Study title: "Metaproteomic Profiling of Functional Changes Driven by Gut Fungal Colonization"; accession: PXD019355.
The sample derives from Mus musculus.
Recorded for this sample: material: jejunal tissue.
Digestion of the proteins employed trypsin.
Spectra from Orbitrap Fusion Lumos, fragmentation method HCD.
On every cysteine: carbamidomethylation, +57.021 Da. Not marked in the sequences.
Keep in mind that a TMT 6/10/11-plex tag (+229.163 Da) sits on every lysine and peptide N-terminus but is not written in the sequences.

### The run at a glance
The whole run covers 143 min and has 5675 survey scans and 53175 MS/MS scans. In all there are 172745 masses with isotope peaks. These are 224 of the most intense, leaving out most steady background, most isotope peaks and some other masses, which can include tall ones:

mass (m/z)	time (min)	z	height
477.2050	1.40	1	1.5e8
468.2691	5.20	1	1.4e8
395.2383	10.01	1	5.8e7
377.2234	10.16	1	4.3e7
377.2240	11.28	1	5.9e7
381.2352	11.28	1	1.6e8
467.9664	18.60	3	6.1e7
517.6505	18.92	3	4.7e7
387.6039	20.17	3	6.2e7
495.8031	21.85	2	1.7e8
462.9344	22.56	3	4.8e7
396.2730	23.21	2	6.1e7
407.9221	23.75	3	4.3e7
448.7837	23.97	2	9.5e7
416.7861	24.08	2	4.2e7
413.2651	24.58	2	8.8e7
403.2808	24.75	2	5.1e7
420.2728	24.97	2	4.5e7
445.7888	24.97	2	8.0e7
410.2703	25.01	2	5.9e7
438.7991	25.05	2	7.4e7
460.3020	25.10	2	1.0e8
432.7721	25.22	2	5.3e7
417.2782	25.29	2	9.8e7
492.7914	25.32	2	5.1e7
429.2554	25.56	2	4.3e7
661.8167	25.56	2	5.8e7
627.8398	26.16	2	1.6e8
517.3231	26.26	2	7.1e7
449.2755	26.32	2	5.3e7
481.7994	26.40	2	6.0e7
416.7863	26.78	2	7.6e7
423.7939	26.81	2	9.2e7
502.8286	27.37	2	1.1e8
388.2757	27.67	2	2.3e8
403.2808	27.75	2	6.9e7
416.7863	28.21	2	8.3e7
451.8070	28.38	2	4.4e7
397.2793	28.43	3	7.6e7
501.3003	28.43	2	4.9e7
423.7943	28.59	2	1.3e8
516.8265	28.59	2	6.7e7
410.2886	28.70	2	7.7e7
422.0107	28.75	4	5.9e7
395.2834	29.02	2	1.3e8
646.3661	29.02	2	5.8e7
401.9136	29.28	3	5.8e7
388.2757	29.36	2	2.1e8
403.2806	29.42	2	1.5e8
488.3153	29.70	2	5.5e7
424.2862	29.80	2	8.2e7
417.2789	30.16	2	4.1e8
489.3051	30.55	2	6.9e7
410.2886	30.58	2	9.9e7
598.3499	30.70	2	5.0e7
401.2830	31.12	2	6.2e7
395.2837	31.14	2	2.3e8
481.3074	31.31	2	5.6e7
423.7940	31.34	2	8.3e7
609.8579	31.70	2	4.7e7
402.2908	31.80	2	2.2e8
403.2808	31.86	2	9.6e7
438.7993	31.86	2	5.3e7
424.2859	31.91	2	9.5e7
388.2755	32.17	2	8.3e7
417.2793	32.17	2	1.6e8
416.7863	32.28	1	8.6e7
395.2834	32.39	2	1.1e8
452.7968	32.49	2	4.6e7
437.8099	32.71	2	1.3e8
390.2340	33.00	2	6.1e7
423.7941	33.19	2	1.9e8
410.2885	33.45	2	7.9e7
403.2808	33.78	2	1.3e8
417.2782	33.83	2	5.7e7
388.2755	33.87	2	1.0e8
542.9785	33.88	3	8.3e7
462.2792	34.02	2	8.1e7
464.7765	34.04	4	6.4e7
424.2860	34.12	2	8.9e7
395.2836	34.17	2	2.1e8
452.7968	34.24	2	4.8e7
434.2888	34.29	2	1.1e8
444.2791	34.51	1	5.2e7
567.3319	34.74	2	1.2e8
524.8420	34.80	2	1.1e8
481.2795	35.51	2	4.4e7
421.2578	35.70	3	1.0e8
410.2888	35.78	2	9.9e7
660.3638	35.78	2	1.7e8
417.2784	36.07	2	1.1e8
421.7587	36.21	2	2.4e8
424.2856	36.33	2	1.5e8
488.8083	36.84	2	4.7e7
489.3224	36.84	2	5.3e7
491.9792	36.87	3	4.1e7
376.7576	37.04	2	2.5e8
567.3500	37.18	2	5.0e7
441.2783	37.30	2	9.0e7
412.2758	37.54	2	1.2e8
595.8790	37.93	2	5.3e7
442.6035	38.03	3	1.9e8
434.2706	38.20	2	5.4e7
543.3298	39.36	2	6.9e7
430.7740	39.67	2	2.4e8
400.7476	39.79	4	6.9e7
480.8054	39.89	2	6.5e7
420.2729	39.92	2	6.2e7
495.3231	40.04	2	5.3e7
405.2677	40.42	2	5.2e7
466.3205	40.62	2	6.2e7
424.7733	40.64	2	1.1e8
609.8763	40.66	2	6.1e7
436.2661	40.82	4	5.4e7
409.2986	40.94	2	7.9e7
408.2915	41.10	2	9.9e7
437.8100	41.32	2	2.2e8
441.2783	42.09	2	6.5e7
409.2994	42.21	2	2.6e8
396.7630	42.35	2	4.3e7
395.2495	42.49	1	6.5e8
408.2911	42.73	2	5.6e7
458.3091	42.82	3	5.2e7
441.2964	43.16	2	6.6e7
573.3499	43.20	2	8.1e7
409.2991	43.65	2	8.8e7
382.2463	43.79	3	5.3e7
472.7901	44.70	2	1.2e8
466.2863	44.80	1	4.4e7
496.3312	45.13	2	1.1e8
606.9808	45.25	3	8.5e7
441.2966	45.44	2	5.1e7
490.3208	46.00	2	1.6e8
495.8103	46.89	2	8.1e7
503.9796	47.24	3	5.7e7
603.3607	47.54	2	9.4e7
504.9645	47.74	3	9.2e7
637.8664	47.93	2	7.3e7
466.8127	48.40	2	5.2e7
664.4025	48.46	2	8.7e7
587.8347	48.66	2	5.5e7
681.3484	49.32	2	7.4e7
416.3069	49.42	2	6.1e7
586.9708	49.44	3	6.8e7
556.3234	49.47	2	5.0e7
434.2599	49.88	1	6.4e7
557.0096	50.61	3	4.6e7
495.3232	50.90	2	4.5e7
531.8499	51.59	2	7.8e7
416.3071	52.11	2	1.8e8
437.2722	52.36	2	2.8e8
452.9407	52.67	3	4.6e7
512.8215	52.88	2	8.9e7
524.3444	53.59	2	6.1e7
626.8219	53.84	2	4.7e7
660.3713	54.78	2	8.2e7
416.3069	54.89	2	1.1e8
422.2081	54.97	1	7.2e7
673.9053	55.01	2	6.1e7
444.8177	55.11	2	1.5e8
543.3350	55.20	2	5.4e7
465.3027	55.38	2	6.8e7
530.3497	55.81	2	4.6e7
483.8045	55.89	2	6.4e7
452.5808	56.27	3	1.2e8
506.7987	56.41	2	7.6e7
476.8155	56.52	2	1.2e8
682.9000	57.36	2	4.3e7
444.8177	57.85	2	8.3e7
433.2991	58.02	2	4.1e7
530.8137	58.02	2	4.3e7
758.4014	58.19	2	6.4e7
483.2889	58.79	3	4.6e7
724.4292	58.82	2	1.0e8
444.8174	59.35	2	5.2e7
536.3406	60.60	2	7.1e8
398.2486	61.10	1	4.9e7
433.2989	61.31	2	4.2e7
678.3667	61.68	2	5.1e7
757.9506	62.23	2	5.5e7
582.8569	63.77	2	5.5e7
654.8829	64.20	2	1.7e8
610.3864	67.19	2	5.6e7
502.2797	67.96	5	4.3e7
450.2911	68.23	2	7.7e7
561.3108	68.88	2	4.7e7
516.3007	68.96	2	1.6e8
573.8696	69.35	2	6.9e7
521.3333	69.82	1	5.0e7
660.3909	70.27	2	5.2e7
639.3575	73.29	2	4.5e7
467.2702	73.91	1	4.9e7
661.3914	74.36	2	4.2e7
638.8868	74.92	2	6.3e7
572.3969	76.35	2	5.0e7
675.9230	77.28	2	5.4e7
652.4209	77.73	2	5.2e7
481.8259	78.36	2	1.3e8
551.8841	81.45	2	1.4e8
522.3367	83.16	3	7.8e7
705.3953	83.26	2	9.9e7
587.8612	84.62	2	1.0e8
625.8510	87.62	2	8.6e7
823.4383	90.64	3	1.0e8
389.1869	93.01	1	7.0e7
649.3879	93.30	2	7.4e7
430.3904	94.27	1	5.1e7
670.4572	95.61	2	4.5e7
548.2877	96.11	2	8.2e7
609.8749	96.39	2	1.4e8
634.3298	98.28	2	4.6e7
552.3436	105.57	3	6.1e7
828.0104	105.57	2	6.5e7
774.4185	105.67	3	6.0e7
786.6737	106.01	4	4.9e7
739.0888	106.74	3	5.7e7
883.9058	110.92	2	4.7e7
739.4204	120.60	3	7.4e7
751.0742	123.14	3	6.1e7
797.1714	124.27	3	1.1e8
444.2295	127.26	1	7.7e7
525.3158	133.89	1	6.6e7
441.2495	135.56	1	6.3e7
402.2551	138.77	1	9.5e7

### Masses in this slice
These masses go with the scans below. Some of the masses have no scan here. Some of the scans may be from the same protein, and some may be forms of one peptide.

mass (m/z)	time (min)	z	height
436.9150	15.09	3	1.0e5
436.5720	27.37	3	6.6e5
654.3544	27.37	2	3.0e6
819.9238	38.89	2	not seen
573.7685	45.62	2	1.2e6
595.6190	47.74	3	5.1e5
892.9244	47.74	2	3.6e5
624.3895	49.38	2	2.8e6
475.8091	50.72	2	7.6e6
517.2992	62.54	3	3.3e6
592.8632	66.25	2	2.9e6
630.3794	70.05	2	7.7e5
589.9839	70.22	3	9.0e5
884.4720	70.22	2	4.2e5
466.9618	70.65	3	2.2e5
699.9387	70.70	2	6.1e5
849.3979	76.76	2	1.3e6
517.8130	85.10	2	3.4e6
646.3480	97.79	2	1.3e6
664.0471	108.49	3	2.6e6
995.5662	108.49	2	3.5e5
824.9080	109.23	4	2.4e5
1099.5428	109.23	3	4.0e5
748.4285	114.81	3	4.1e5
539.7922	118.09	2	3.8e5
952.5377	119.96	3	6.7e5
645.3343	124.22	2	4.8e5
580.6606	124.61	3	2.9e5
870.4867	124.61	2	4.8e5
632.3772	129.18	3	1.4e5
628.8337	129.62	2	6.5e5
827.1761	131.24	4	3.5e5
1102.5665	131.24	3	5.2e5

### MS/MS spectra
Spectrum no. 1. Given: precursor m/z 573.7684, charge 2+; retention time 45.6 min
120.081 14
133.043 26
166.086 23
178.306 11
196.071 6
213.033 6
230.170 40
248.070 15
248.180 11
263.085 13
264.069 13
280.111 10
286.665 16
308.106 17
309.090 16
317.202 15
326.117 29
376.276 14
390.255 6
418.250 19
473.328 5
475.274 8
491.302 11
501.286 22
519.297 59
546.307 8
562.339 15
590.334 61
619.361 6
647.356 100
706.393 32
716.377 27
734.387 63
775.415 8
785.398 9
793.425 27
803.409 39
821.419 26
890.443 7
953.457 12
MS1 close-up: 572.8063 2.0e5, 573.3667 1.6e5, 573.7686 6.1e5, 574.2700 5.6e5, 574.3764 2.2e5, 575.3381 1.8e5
Top hit: STTAGSSCF
ID confidence: firm, 99%
Protein: Carboxypeptidase B (Cpb1, B2RS76)
Explained peaks:
647.356  b5
734.387  b6
590.334  b4
519.297  b3
230.170  cleaved tag
803.409  b7-H2O
706.393  a6
326.117  y2
793.425  a7
716.377  b6-H2O
133.043  Imm-C(cam)
821.419  b7
166.086  y1
501.286  b3-H2O
418.250  b2
308.106  y2-H2O
317.202  b1
562.339  a4
248.070  SC internal
120.081  Imm-F
491.302  a3
390.255  a2
619.361  a5

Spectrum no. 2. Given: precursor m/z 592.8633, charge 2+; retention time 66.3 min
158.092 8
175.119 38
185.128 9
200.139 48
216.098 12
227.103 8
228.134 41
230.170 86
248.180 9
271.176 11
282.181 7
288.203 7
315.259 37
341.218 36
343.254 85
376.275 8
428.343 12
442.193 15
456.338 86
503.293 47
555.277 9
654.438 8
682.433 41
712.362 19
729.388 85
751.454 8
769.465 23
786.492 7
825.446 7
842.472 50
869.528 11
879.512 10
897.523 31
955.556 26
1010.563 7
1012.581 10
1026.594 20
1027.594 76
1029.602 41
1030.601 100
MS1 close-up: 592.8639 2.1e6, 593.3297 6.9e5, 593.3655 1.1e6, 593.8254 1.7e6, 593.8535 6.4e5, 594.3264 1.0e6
Top hit: LLPESQIR
ID confidence: firm, 99%
Protein: Carboxypeptidase B (Cpb1, B2RS76)
Explained peaks:
456.338  b2
230.170  cleaved tag
343.254  b1
729.388  y6
842.472  y7
503.293  y4
682.433  b4
175.119  y1
315.259  a1
897.523  b6
769.465  b5
712.362  y6-NH3
442.193  PESQ internal
216.098  SQ internal
428.343  a2
271.176  y2-NH3
869.528  a6
879.512  b6-H2O
555.277  PESQI internal
227.103  PE internal
751.454  b5-H2O
158.092  y1-NH3
654.438  a4
288.203  y2
825.446  y7-NH3

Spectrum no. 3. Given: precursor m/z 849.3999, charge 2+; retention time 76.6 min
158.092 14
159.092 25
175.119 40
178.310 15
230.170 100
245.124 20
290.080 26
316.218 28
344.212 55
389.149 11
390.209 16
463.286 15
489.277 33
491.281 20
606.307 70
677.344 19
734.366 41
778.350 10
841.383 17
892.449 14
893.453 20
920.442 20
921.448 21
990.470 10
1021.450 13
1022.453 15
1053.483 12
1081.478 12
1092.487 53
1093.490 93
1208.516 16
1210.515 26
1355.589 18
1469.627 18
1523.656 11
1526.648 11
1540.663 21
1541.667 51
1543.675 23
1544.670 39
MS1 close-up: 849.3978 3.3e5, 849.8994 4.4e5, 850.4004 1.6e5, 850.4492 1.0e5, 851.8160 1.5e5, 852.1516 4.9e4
Top hit: NFDAGWCEVGASR
ID confidence: firm, 99%
Protein: Carboxypeptidase B (Cpb1, B2RS76)
Explained peaks:
230.170  cleaved tag
606.307  b3
344.212  b1
1092.487  y10
734.366  b5
175.119  y1
489.277  y5
316.218  a1
290.080  CE internal
159.092  Imm-W
921.448  b6 isotope
491.281  b2
245.124  y2-NH3
920.442  b6
677.344  b4
390.209  y4
1022.453  y9 isotope
463.286  a2
158.092  y1-NH3
892.449  a6
1021.450  y9
389.149  CEV internal
778.350  y7

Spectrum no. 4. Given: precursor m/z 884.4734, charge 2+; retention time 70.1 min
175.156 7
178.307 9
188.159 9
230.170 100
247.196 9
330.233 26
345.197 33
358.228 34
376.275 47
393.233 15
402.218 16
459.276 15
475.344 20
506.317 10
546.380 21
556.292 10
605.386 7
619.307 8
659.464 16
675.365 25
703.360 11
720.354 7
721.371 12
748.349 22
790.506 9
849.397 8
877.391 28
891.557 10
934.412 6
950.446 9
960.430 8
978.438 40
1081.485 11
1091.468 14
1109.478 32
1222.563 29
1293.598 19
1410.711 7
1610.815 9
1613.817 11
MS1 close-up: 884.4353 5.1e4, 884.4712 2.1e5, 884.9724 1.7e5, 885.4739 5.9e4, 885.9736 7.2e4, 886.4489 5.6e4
Top hit: QTCEETMLAVK
ID confidence: firm, 99%
Protein: Carboxypeptidase B (Cpb1, B2RS76)
Explained peaks:
230.170  cleaved tag
376.275  y1
978.438  b6
358.228  b1
1109.478  b7
1222.563  b8
877.391  b5
330.233  a1
748.349  b4
546.380  y3
475.344  y2
1293.598  b9
659.464  y4
459.276  b2
1091.468  b7-H2O
1081.485  a7
891.557  y6
950.446  a6
790.506  y5
960.430  b6-H2O
849.397  a5
619.307  b3
720.354  a4
1410.711  y10

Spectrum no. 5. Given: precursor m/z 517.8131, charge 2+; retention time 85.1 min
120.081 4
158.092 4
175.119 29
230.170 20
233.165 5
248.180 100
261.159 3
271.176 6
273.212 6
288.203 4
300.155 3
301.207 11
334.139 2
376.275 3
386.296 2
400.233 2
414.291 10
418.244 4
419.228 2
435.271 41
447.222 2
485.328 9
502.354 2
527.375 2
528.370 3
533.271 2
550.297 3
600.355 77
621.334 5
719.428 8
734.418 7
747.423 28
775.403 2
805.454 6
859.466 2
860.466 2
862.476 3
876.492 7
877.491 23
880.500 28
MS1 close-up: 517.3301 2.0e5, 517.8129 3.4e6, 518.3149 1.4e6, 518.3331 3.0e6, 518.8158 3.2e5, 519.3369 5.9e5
Top hit: ALADFIR
ID confidence: firm, 99%
Protein: Carboxypeptidase B (Cpb1, B2RS76)
Explained peaks:
600.355  b4
435.271  y3
175.119  y1
747.423  b5
230.170  cleaved tag
301.207  b1
414.291  b2
485.328  b3
719.428  a5
734.418  y6
273.212  a1
271.176  y2-NH3
233.165  FI-CO internal
621.334  y5
120.081  Imm-F
418.244  y3-NH3
158.092  y1-NH3
288.203  y2
550.297  y4
261.159  FI internal
300.155  LAD internal
386.296  a2
447.222  LADF internal
334.139  ADF internal
533.271  y4-NH3

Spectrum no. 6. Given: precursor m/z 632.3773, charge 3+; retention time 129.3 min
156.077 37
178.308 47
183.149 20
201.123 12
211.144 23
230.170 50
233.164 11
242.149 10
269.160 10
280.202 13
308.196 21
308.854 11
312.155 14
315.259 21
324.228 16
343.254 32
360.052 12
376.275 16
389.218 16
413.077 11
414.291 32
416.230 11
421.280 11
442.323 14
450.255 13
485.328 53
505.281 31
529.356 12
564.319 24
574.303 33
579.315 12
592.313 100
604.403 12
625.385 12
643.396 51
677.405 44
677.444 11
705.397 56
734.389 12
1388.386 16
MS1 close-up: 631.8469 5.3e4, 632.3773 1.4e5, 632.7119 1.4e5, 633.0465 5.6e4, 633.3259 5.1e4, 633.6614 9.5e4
Top hit: TSSSIPPIILLQFLH
ID confidence: good, 90%
Protein: Ubiquitin carboxyl-terminal hydrolase 14 (Usp14, Q9JMA1)
Explained peaks:
592.313  b4
705.397  b5
230.170  cleaved tag
677.405  a5
156.077  y1
574.303  b4-H2O
505.281  b3
564.319  a4
308.196  IPP internal
324.228  PII internal
389.218  LQF internal
421.280  IPPI internal
416.230  y3
269.160  y2

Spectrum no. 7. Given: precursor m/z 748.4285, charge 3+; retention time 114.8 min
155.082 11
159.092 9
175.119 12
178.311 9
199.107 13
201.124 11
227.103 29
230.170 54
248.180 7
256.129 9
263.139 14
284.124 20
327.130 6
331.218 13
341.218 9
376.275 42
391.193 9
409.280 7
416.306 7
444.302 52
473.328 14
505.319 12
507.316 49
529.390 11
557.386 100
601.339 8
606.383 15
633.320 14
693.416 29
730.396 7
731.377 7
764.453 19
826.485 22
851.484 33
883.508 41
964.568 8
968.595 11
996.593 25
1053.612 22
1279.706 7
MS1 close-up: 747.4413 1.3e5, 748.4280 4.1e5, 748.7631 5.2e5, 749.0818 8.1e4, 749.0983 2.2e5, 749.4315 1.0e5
Top hit: TLIPGDGIGPEISASVMK
ID confidence: firm, 99%
Protein: Isocitrate dehydrogenase [NAD] subunit alpha, mitochondrial (Idh3a, Q9D6R2)
Explained peaks:
557.386  b3
230.170  cleaved tag
444.302  b2
507.316  y2
376.275  y1
883.508  b7
851.484  y6
227.103  PE internal
693.416  y4
996.593  b8
1053.612  b9
826.485  b6
284.124  GPE internal
764.453  y5
606.383  y3
199.107  PE-CO internal
331.218  b1
155.082  PG internal
201.124  IS internal
529.390  a3
968.595  a8
964.568  y7
416.306  a2
1279.706  b11
327.130  PGDG internal

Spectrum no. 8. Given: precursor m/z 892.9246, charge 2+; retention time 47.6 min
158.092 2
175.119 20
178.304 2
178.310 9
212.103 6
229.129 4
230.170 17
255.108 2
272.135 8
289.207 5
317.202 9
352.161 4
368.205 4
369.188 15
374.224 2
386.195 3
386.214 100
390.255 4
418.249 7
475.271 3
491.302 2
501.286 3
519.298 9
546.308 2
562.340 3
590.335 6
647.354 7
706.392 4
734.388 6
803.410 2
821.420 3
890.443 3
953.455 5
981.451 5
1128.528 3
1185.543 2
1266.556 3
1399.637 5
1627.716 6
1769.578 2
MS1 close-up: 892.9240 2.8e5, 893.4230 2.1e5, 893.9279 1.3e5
Compared with scan 1, the neutral mass is about 638.31 Da heavier. The peaks in common include scan 1's b1, b2, b3, b4, b5, b6 and b7.
Top hit: STTAGSSCFGVDPNR
ID confidence: firm, 99%
Protein: Carboxypeptidase B (Cpb1, B2RS76)
Explained peaks:
386.214  y3
175.119  y1
230.170  cleaved tag
369.188  y3-NH3
317.202  b1
519.298  b3
272.135  y2-NH3
418.249  b2
647.354  b5
734.388  b6
590.335  b4
212.103  PN internal
1399.637  b12
981.451  b8
953.455  a8
289.207  a1
368.205  y3-H2O
706.392  a6
390.255  a2
562.340  a4
821.420  b7
1266.556  y12
501.286  b3-H2O
1128.528  b9
491.302  a3
1185.543  b10
158.092  y1-NH3
803.410  b7-H2O

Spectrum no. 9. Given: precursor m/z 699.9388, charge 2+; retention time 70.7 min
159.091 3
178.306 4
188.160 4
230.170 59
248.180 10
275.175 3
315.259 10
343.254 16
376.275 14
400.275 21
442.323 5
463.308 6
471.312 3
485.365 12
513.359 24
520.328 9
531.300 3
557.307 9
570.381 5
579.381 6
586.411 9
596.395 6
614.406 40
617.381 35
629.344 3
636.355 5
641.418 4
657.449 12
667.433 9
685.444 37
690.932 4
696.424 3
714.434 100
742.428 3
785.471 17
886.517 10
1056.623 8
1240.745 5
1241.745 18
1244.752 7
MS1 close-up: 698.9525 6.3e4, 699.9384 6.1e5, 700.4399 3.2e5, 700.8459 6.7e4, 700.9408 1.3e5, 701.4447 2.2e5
Top hit: LGLTAPPGSK
ID confidence: firm, 99%
Protein: Adapter Sh3bgrl (Sh3bgrl, Q9JJU8)
Explained peaks:
714.434  y5
230.170  cleaved tag
614.406  b4
685.444  b5
617.381  y4
513.359  b3
400.275  b2
785.471  y6
343.254  b1
376.275  y1
657.449  a5
485.365  a3
315.259  a1
886.517  y7
586.411  a4
520.328  y3
667.433  b5-H2O
1056.623  y9
463.308  y2
596.395  b4-H2O
690.932  precursor-H2O 2+
696.424  y5-H2O

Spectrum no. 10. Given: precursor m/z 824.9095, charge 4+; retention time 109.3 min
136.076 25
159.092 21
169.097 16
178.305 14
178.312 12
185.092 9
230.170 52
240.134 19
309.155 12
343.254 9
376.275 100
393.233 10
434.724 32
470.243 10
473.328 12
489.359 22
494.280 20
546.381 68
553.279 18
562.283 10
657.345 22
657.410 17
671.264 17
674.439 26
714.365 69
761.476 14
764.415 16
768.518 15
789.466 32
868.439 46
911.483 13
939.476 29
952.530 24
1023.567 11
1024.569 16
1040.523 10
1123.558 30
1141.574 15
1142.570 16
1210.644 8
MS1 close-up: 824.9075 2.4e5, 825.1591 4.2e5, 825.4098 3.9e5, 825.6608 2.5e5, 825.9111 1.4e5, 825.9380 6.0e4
Top hit: YTYGPGATTIYPAAGGSDDWAYDQGIK
ID confidence: firm, 99%
Protein: Carboxypeptidase B (Cpb1, B2RS76)
Explained peaks:
376.275  y1
714.365  b4
546.381  y3
230.170  cleaved tag
868.439  b6
789.466  y5
1123.558  b9-H2O
939.476  b7
674.439  y4
136.076  Imm-Y
952.530  y6
489.359  y2
657.345  b3
159.092  Imm-W
494.280  b2
240.134  PAA internal
657.410  y4-NH3
169.097  PA internal
1142.570  b9 isotope
1141.574  b9
911.483  a7
1023.567  y7
393.233  b1
1040.523  b8

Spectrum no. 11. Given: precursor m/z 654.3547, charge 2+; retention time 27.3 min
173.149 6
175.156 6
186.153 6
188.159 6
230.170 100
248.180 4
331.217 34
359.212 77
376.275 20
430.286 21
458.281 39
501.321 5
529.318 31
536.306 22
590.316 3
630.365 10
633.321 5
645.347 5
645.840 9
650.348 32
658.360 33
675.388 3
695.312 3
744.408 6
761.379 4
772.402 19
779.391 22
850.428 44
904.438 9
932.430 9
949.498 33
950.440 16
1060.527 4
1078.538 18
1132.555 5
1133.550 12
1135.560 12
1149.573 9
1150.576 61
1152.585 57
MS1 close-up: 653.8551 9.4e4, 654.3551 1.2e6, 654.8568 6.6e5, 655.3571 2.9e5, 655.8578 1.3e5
Top hit: EVAENCK
ID confidence: firm, 99%
Protein: Isocitrate dehydrogenase [NAD] subunit alpha, mitochondrial (Idh3a, Q9D6R2)
Explained peaks:
230.170  cleaved tag
359.212  b1
850.428  y5
458.281  b2
331.217  a1
658.360  b4
949.498  y6
650.348  y3
529.318  b3
536.306  y2
779.391  y4
430.286  a2
376.275  y1
772.402  b5
630.365  a4
645.840  precursor-NH3 2+
904.438  a6
932.430  b6
744.408  a5
501.321  a3
645.347  precursor-H2O 2+
633.321  y3-NH3
761.379  y4-H2O

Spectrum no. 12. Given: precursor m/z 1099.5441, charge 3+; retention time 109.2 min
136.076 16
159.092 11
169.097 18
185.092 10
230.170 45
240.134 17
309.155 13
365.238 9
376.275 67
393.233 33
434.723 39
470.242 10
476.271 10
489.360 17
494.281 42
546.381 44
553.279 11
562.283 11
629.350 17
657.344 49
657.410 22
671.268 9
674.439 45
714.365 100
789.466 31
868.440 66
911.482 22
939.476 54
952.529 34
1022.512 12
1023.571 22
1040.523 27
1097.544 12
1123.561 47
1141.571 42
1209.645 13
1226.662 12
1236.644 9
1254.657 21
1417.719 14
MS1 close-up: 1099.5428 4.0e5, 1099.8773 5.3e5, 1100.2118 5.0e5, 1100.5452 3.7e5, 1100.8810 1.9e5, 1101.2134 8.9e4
The same neutral mass as scan 10, in a different charge state and at about the same time. Recurring here: that scan's b9, y1, y2, y3, y4, y5, y6 and y7.
Top hit: YTYGPGATTIYPAAGGSDDWAYDQGIK
ID confidence: firm, 99%
Protein: Carboxypeptidase B (Cpb1, B2RS76)
Explained peaks:
714.365  b4
376.275  y1
868.440  b6
939.476  b7
657.344  b3
1123.561  b9-H2O
230.170  cleaved tag
674.439  y4
546.381  y3
1141.571  b9
494.281  b2
952.529  y6
393.233  b1
789.466  y5
1040.523  b8
911.482  a7
657.410  y4-NH3
1023.571  y7
1254.657  b10
169.097  PA internal
240.134  PAA internal
489.360  y2
629.350  a3
136.076  Imm-Y
1417.719  b11
1209.645  y8
1022.512  b8-H2O
1226.662  a10
159.092  Imm-W
476.271  b2-H2O
365.238  a1
1236.644  b10-H2O

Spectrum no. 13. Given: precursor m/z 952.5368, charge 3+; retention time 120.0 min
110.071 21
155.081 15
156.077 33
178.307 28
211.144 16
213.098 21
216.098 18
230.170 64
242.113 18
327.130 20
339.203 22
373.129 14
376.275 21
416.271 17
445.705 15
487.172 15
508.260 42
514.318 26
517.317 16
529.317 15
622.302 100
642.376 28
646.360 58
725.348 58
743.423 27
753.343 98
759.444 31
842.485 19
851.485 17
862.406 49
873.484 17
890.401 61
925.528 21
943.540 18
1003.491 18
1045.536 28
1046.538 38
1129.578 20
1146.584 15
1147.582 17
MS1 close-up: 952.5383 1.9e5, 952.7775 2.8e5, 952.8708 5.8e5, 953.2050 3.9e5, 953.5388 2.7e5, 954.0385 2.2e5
Compared with scan 7, the neutral mass is about 612.32 Da heavier. Recurring here: scan 7's y1 and y6. Shifted by that mass: scan 7's b1 to 943.540 (b8 here).
Top hit: AGGVQTVTLIPGDGIGPEISASVMK
ID confidence: good, 90%
Protein: Isocitrate dehydrogenase [NAD] subunit alpha, mitochondrial (Idh3a, Q9D6R2)
Explained peaks:
230.170  cleaved tag
642.376  b5
743.423  b6
514.318  b4
376.275  y1
925.528  b8-H2O
842.485  b7
943.540  b8
851.485  y6

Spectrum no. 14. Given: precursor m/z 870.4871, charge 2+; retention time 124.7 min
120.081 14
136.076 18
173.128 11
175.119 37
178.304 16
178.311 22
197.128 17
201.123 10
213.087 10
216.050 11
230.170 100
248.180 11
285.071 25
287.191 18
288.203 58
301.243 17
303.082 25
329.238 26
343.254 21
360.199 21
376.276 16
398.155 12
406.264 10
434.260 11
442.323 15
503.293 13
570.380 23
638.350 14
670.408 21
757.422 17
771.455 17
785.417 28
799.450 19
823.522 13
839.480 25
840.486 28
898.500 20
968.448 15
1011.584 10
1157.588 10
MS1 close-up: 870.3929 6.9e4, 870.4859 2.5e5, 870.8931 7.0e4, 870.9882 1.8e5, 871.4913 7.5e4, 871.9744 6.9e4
Against scan 2, the neutral mass is about 555.25 Da heavier. Recurring here: scan 2's y1, y2 and y4. Moved by the same mass: that scan's b1 to 898.500 (b6 here), b2 to 1011.584 (b7 here).
Top hit: GFFGFLLPESQIR
ID confidence: firm, 99%
Protein: Carboxypeptidase B (Cpb1, B2RS76)
Explained peaks:
230.170  cleaved tag
288.203  y2
175.119  y1
785.417  b5
898.500  b6
287.191  b1
757.422  a5
120.081  Imm-F
638.350  b4
503.293  y4
434.260  b2
406.264  a2
1011.584  b7

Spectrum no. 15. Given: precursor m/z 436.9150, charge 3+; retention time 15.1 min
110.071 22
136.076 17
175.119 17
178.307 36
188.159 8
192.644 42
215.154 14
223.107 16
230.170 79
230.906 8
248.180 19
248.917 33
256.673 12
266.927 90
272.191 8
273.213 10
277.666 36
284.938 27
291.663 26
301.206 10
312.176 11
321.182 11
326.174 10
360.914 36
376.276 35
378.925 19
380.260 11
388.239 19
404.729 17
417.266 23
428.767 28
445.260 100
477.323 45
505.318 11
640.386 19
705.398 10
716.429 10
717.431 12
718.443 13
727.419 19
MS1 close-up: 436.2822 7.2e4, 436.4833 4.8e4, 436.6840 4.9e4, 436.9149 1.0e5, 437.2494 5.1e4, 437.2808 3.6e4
Top hit: ASGHSYTK
ID confidence: firm, 99%
Protein: Carboxypeptidase B (Cpb1, B2RS76)
Explained peaks:
445.260  b3
230.170  cleaved tag
477.323  y2
376.276  y1
291.663  b4 2+
417.266  a3
110.071  Imm-H
640.386  y3
727.419  y4
388.239  b2
136.076  Imm-Y
326.174  b5-H2O 2+
273.213  a1
301.206  b1

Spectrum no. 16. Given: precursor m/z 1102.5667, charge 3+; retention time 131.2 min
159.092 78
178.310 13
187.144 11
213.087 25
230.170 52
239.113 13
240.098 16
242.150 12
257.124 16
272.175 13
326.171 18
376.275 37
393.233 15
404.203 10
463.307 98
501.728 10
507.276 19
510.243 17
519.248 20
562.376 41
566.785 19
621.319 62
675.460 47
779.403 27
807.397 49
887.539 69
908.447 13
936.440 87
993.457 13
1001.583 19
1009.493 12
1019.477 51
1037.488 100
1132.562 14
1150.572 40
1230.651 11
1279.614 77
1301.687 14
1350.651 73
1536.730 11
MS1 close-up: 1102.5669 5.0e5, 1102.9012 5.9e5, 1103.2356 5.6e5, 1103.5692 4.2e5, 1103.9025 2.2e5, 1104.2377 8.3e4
Top hit: YNNWETIEAWIQQVANDNPDLVSK
ID confidence: firm, 99%
Protein: Carboxypeptidase B (Cpb1, B2RS76)
Explained peaks:
1037.488  b6
463.307  y2
936.440  b5
159.092  Imm-W
1279.614  b8
1350.651  b9
887.539  y6
621.319  b3
230.170  cleaved tag
1019.477  b6-H2O
807.397  b4
675.460  y4
562.376  y3
1150.572  b7
376.275  y1
779.403  a4
213.087  PD internal
507.276  b2
1001.583  y7
326.171  PDL internal
257.124  QQ internal
393.233  b1
1301.687  y10
1132.562  b7-H2O
908.447  a5
242.150  IQ internal
1009.493  a6
1230.651  y9
1536.730  b10

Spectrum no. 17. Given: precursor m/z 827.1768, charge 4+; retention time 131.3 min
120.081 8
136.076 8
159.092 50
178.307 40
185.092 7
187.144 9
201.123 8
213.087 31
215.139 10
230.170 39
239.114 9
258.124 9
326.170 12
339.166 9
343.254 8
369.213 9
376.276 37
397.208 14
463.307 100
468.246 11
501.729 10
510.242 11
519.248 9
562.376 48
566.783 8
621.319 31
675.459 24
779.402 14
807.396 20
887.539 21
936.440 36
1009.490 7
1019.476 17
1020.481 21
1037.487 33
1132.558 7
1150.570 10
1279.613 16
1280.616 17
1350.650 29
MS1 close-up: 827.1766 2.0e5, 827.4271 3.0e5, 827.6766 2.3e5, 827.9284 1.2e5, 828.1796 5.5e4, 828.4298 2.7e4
Same neutral mass as scan 16, at another charge and at about the same time. Shared peaks include scan 16's b7, b8, b9, y1, y2, y3, y4 and y6.
Top hit: YNNWETIEAWIQQVANDNPDLVSK
ID confidence: firm, 99%
Protein: Carboxypeptidase B (Cpb1, B2RS76)
Explained peaks:
463.307  y2
159.092  Imm-W
562.376  y3
230.170  cleaved tag
376.276  y1
936.440  b5
1037.487  b6
213.087  PD internal
621.319  b3
1350.650  b9
675.459  y4
887.539  y6
1020.481  b6-H2O isotope
807.396  b4
1019.476  b6-H2O
1280.616  b8 isotope
1279.613  b8
779.402  a4
326.170  PDL internal
1150.570  b7
215.139  TI internal
187.144  TI-CO internal
258.124  AW internal
136.076  Imm-Y
1132.558  b7-H2O
1009.490  a6
185.092  PD-CO internal

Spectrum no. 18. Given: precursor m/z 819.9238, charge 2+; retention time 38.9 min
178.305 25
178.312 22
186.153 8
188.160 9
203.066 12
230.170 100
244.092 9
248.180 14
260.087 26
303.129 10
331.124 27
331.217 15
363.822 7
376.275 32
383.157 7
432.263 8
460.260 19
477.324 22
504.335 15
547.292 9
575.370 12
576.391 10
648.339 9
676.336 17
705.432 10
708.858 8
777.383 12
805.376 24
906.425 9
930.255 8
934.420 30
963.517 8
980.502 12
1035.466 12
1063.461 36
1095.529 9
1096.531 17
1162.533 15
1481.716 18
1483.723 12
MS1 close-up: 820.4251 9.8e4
Top hit: TESEEEEVTK
ID confidence: firm, 99%
Protein: Ubiquitin carboxyl-terminal hydrolase 14 (Usp14, Q9JMA1)
Explained peaks:
230.170  cleaved tag
1063.461  b7
376.275  y1
934.420  b6
805.376  b5
477.324  y2
460.260  b2
676.336  b4
1162.533  b8
331.217  b1
1035.466  a7
777.383  a5
576.391  y3
705.432  y4
547.292  b3
648.339  a4
906.425  a6
963.517  y6
432.263  a2

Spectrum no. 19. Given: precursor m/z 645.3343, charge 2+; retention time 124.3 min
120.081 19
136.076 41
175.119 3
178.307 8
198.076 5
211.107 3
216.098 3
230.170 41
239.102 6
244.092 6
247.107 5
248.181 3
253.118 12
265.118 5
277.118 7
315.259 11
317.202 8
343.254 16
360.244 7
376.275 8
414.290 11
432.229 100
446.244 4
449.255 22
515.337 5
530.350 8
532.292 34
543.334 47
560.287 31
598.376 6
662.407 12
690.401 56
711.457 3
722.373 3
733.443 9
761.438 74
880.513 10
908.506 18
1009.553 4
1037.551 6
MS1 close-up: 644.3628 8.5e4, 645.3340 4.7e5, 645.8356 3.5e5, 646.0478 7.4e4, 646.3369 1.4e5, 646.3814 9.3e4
Top hit: IAEFAFEYA
ID confidence: firm, 99%
Protein: Isocitrate dehydrogenase [NAD] subunit alpha, mitochondrial (Idh3a, Q9D6R2)
Explained peaks:
761.438  b5
690.401  b4
543.334  b3
230.170  cleaved tag
136.076  Imm-Y
120.081  Imm-F
908.506  b6
343.254  b1
253.118  y2
662.407  a4
414.290  b2
315.259  a1
880.513  a6
733.443  a5
277.118  EF internal
1037.551  b7
515.337  a3
1009.553  a7

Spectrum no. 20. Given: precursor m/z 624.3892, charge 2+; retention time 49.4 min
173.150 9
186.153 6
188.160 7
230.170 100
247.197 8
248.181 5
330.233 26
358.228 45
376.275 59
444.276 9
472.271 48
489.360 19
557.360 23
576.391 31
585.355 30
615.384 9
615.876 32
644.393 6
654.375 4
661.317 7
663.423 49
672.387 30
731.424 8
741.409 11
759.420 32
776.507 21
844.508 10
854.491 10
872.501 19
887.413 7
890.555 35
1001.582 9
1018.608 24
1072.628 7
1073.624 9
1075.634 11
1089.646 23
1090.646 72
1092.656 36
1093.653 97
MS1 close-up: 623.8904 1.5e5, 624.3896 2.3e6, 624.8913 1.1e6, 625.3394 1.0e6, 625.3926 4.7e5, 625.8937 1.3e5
Top hit: QNLSSIK
ID confidence: firm, 99%
Protein: Carboxypeptidase B (Cpb1, B2RS76)
Explained peaks:
230.170  cleaved tag
376.275  y1
663.423  y4
472.271  b2
358.228  b1
890.555  y6
759.420  b5
615.876  precursor-NH3 2+
576.391  y3
585.355  b3
672.387  b4
330.233  a1
557.360  a3
776.507  y5
489.360  y2
872.501  b6
741.409  b5-H2O
844.508  a6
854.491  b6-H2O
444.276  a2
615.384  precursor-H2O 2+
731.424  a5
644.393  a4
654.375  b4-H2O

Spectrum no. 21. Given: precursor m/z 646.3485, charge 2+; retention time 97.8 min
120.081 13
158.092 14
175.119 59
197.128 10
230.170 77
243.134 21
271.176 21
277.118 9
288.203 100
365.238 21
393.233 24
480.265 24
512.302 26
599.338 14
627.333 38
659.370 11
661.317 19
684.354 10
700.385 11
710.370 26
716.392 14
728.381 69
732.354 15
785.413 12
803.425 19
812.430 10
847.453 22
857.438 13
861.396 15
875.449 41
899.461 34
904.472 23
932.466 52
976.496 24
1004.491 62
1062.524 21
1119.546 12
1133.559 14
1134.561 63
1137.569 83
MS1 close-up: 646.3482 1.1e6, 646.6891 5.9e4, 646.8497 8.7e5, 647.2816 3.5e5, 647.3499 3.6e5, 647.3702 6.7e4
Top hit: YSFTFELR
ID confidence: firm, 99%
Protein: Carboxypeptidase B (Cpb1, B2RS76)
Explained peaks:
288.203  y2
230.170  cleaved tag
728.381  b4
1004.491  b6
175.119  y1
875.449  b5
627.333  b3
899.461  y7
710.370  b4-H2O
480.265  b2
393.233  b1
976.496  a6
847.453  a5
271.176  y2-NH3
365.238  a1
243.134  EL internal
158.092  y1-NH3
599.338  a3
120.081  Imm-F
857.438  b5-H2O
700.385  a4
812.430  y6
277.118  FE internal

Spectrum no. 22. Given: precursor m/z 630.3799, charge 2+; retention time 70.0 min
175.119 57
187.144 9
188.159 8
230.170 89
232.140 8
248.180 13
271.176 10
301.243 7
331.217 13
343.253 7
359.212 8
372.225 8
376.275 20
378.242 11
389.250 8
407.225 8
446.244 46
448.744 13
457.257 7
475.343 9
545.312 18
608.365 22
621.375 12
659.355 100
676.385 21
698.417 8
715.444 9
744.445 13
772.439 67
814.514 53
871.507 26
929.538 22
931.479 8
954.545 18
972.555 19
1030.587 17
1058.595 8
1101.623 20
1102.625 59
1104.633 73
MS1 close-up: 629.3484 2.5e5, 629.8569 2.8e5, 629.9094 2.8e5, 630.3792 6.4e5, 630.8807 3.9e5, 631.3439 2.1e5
Top hit: TDVNIVTIR
ID confidence: firm, 99%
Protein: Isocitrate dehydrogenase [NAD] subunit alpha, mitochondrial (Idh3a, Q9D6R2)
Explained peaks:
659.355  b4
230.170  cleaved tag
772.439  b5
175.119  y1
814.514  y7
446.244  b2
871.507  b6
929.538  y8
972.555  b7
954.545  b7-H2O
545.312  b3
331.217  b1
744.445  a5
621.375  precursor-H2O 2+
271.176  y2-NH3
715.444  y6
372.225  y3-NH3
389.250  y3
698.417  y6-NH3

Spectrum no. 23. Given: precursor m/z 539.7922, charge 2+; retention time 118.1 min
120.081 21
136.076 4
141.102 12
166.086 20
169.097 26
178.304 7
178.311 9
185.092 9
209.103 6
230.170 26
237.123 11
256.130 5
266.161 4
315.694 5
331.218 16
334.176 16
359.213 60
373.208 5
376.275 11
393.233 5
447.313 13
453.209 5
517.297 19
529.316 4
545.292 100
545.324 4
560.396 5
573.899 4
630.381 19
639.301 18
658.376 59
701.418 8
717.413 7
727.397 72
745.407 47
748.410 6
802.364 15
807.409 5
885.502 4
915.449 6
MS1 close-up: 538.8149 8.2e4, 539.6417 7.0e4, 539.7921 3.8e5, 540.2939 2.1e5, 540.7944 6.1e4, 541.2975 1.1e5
Top hit: EWISPAF
ID confidence: firm, 99%
Protein: Carboxypeptidase B (Cpb1, B2RS76) (or a close relative)
Explained peaks:
545.292  b2
727.397  b4-H2O
359.213  b1
658.376  b3
745.407  b4
230.170  cleaved tag
169.097  PA internal
120.081  Imm-F
166.086  y1
630.381  a3
517.297  a2
331.218  a1
334.176  y3
141.102  PA-CO internal
237.123  y2
185.092  SP internal
717.413  a4
256.130  SPA internal

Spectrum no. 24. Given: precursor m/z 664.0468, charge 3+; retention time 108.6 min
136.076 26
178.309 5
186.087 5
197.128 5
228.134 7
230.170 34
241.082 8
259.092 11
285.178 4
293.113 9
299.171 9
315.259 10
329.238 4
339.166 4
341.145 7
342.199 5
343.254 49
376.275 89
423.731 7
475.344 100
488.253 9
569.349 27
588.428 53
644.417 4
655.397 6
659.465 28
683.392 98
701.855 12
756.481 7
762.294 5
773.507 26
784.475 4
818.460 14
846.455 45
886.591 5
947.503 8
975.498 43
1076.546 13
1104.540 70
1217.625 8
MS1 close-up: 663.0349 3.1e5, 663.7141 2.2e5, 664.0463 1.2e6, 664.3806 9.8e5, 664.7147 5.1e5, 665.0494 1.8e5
Top hit: LPENYEELNALVK
ID confidence: firm, 99%
Protein: Carboxypeptidase B (Cpb1, B2RS76)
Explained peaks:
475.344  y2
683.392  b4
376.275  y1
1104.540  b7
588.428  y3
343.254  b1
846.455  b5
975.498  b6
230.170  cleaved tag
659.465  y4
569.349  b3
136.076  Imm-Y
773.507  y5
818.460  a5
1076.546  a7
259.092  EE internal
315.259  a1
299.171  LNA internal
293.113  YE internal
947.503  a6
241.082  EE-H2O internal
1217.625  b8
228.134  LN internal
341.145  PEN internal
756.481  y5-NH3
655.397  a4
762.294  PENYEE internal
886.591  y6
186.087  NA internal

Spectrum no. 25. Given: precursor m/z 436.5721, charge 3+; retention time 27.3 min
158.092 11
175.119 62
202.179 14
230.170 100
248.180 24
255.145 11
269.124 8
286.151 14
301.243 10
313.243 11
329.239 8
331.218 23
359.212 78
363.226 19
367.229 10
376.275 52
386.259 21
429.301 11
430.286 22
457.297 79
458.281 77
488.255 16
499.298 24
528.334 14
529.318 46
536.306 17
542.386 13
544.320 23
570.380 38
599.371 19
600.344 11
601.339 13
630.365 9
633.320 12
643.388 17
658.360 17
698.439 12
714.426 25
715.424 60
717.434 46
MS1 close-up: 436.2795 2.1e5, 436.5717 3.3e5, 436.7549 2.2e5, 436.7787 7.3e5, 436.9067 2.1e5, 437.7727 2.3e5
The same neutral mass as scan 11, in a different charge state and at about the same time. The peaks in common include that scan's b1, b2, b3, b4, y1 and y2.
Top hit: EVAENCK
ID confidence: firm, 99%
Protein: Isocitrate dehydrogenase [NAD] subunit alpha, mitochondrial (Idh3a, Q9D6R2)
Explained peaks:
230.170  cleaved tag
359.212  b1
458.281  b2
376.275  y1
529.318  b3
331.218  a1
430.286  a2
536.306  y2
658.360  b4
633.320  y3-NH3
630.365  a4

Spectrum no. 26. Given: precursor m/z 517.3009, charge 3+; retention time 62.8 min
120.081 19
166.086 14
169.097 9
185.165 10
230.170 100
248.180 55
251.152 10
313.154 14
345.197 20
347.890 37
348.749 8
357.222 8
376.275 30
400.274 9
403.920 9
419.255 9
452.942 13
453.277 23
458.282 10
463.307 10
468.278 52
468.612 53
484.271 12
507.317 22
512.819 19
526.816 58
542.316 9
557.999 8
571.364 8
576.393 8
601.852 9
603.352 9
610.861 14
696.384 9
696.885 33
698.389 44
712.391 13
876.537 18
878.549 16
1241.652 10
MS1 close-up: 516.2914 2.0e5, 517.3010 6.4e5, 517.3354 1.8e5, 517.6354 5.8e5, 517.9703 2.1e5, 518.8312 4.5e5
Top hit: DRPNKPAFF
ID confidence: firm, 99%
Protein: Carboxypeptidase B (Cpb1, B2RS76)
Explained peaks:
230.170  cleaved tag
526.816  b5-NH3 2+
345.197  b1
120.081  Imm-F
313.154  y2
166.086  y1
610.861  b7-NH3 2+
712.391  b4
484.271  b2-NH3
251.152  b2 2+
603.352  y8 2+

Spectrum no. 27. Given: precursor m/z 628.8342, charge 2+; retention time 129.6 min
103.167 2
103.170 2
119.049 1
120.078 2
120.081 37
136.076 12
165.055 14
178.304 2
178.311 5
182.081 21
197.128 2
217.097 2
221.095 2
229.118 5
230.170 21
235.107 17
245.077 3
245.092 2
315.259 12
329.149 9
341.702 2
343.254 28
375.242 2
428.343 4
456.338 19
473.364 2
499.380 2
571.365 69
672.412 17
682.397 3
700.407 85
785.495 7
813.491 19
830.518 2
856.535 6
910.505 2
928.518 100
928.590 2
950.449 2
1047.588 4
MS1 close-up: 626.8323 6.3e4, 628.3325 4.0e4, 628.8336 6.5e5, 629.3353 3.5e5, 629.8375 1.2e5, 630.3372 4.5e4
Top hit: LLDELDFY
ID confidence: firm, 99%
Protein: Carboxypeptidase B (Cpb1, B2RS76)
Explained peaks:
928.518  b6
700.407  b4
571.365  b3
120.081  Imm-F
343.254  b1
230.170  cleaved tag
182.081  y1
456.338  b2
813.491  b5
672.412  a4
136.076  Imm-Y
315.259  a1
329.149  y2
785.495  a5
229.118  LD internal
428.343  a2
245.077  DE internal
682.397  b4-H2O
910.505  b6-H2O

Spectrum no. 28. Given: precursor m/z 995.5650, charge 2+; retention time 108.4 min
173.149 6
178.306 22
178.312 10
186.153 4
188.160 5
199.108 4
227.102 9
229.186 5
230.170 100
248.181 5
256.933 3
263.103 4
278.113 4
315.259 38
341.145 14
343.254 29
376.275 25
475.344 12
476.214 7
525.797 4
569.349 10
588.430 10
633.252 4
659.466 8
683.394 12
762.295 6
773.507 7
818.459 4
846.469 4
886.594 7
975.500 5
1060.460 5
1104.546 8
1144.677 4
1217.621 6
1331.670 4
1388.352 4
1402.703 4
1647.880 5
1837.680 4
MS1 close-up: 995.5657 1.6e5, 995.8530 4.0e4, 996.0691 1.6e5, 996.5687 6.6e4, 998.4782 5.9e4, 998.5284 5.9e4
The same neutral mass as scan 24, at another charge and at about the same time. Recurring here: that scan's b7, b8, y1, y2, y3, y4, y5 and y6.
Top hit: LPENYEELNALVK
ID confidence: firm, 99%
Protein: Carboxypeptidase B (Cpb1, B2RS76)
Explained peaks:
230.170  cleaved tag
315.259  a1
343.254  b1
376.275  y1
341.145  PEN internal
475.344  y2
683.394  b4
569.349  b3
588.430  y3
227.102  PE internal
1104.546  b7
659.466  y4
886.594  y6
773.507  y5
762.295  PENYEE internal
1217.621  b8
975.500  b6
1647.880  y12
278.113  NY internal
199.108  PE-CO internal
1402.703  b10
633.252  PENYE internal
1331.670  b9
1144.677  y8

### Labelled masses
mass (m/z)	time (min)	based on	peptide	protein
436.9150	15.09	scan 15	ASGHSYTK	Cpb1
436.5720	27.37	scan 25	EVAENCK	Idh3a
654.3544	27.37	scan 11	EVAENCK	Idh3a
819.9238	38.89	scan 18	TESEEEEVTK	Usp14
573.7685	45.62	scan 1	STTAGSSCF	Cpb1
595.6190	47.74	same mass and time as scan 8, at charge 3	STTAGSSCFGVDPNR	Cpb1
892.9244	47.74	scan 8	STTAGSSCFGVDPNR	Cpb1
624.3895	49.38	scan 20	QNLSSIK	Cpb1
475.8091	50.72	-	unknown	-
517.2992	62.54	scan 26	DRPNKPAFF	Cpb1
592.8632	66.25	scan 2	LLPESQIR	Cpb1
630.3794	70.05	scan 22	TDVNIVTIR	Idh3a
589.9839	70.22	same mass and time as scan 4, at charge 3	QTCEETMLAVK	Cpb1
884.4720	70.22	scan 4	QTCEETMLAVK	Cpb1
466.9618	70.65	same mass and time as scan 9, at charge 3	LGLTAPPGSK	Sh3bgrl
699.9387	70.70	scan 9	LGLTAPPGSK	Sh3bgrl
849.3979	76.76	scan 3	NFDAGWCEVGASR	Cpb1
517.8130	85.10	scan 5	ALADFIR	Cpb1
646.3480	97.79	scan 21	YSFTFELR	Cpb1
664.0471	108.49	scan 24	LPENYEELNALVK	Cpb1
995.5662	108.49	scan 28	LPENYEELNALVK	Cpb1
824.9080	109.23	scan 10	YTYGPGATTIYPAAGGSDDWAYDQGIK	Cpb1
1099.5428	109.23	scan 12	YTYGPGATTIYPAAGGSDDWAYDQGIK	Cpb1
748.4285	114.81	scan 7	TLIPGDGIGPEISASVMK	Idh3a
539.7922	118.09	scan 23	EWISPAF	Cpb1 (or a close relative)
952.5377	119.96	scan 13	AGGVQTVTLIPGDGIGPEISASVMK	Idh3a
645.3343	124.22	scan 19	IAEFAFEYA	Idh3a
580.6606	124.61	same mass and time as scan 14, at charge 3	GFFGFLLPESQIR	Cpb1
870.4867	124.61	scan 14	GFFGFLLPESQIR	Cpb1
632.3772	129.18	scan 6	TSSSIPPIILLQFLH	Usp14
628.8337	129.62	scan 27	LLDELDFY	Cpb1
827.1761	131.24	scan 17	YNNWETIEAWIQQVANDNPDLVSK	Cpb1
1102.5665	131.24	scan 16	YNNWETIEAWIQQVANDNPDLVSK	Cpb1

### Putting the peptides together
- Scans 1, 2, 3, 4, 5, 8, 10, 12, 14, 15, 16, 17, 20, 21, 23, 24, 26, 27 and 28: 16 peptides of Carboxypeptidase B (Cpb1, B2RS76). These scans cover residues 109-140, 160-168, 177-183, 204-211, 236-263, 283-296, 318-330, 344-378 and 381-404 of its 415 residues. 1 of the peptides could also come from a close relative.
- Scans 6 and 18: 2 peptides of Ubiquitin carboxyl-terminal hydrolase 14 (Usp14, Q9JMA1). These scans cover residues 166-180 and 258-267 of its 493 residues.
- Scans 7, 11, 13, 19, 22 and 25: 5 peptides of Isocitrate dehydrogenase [NAD] subunit alpha, mitochondrial (Idh3a, Q9D6R2). These scans cover residues 28-52, 138-146, 179-187 and 217-223 of its 366 residues.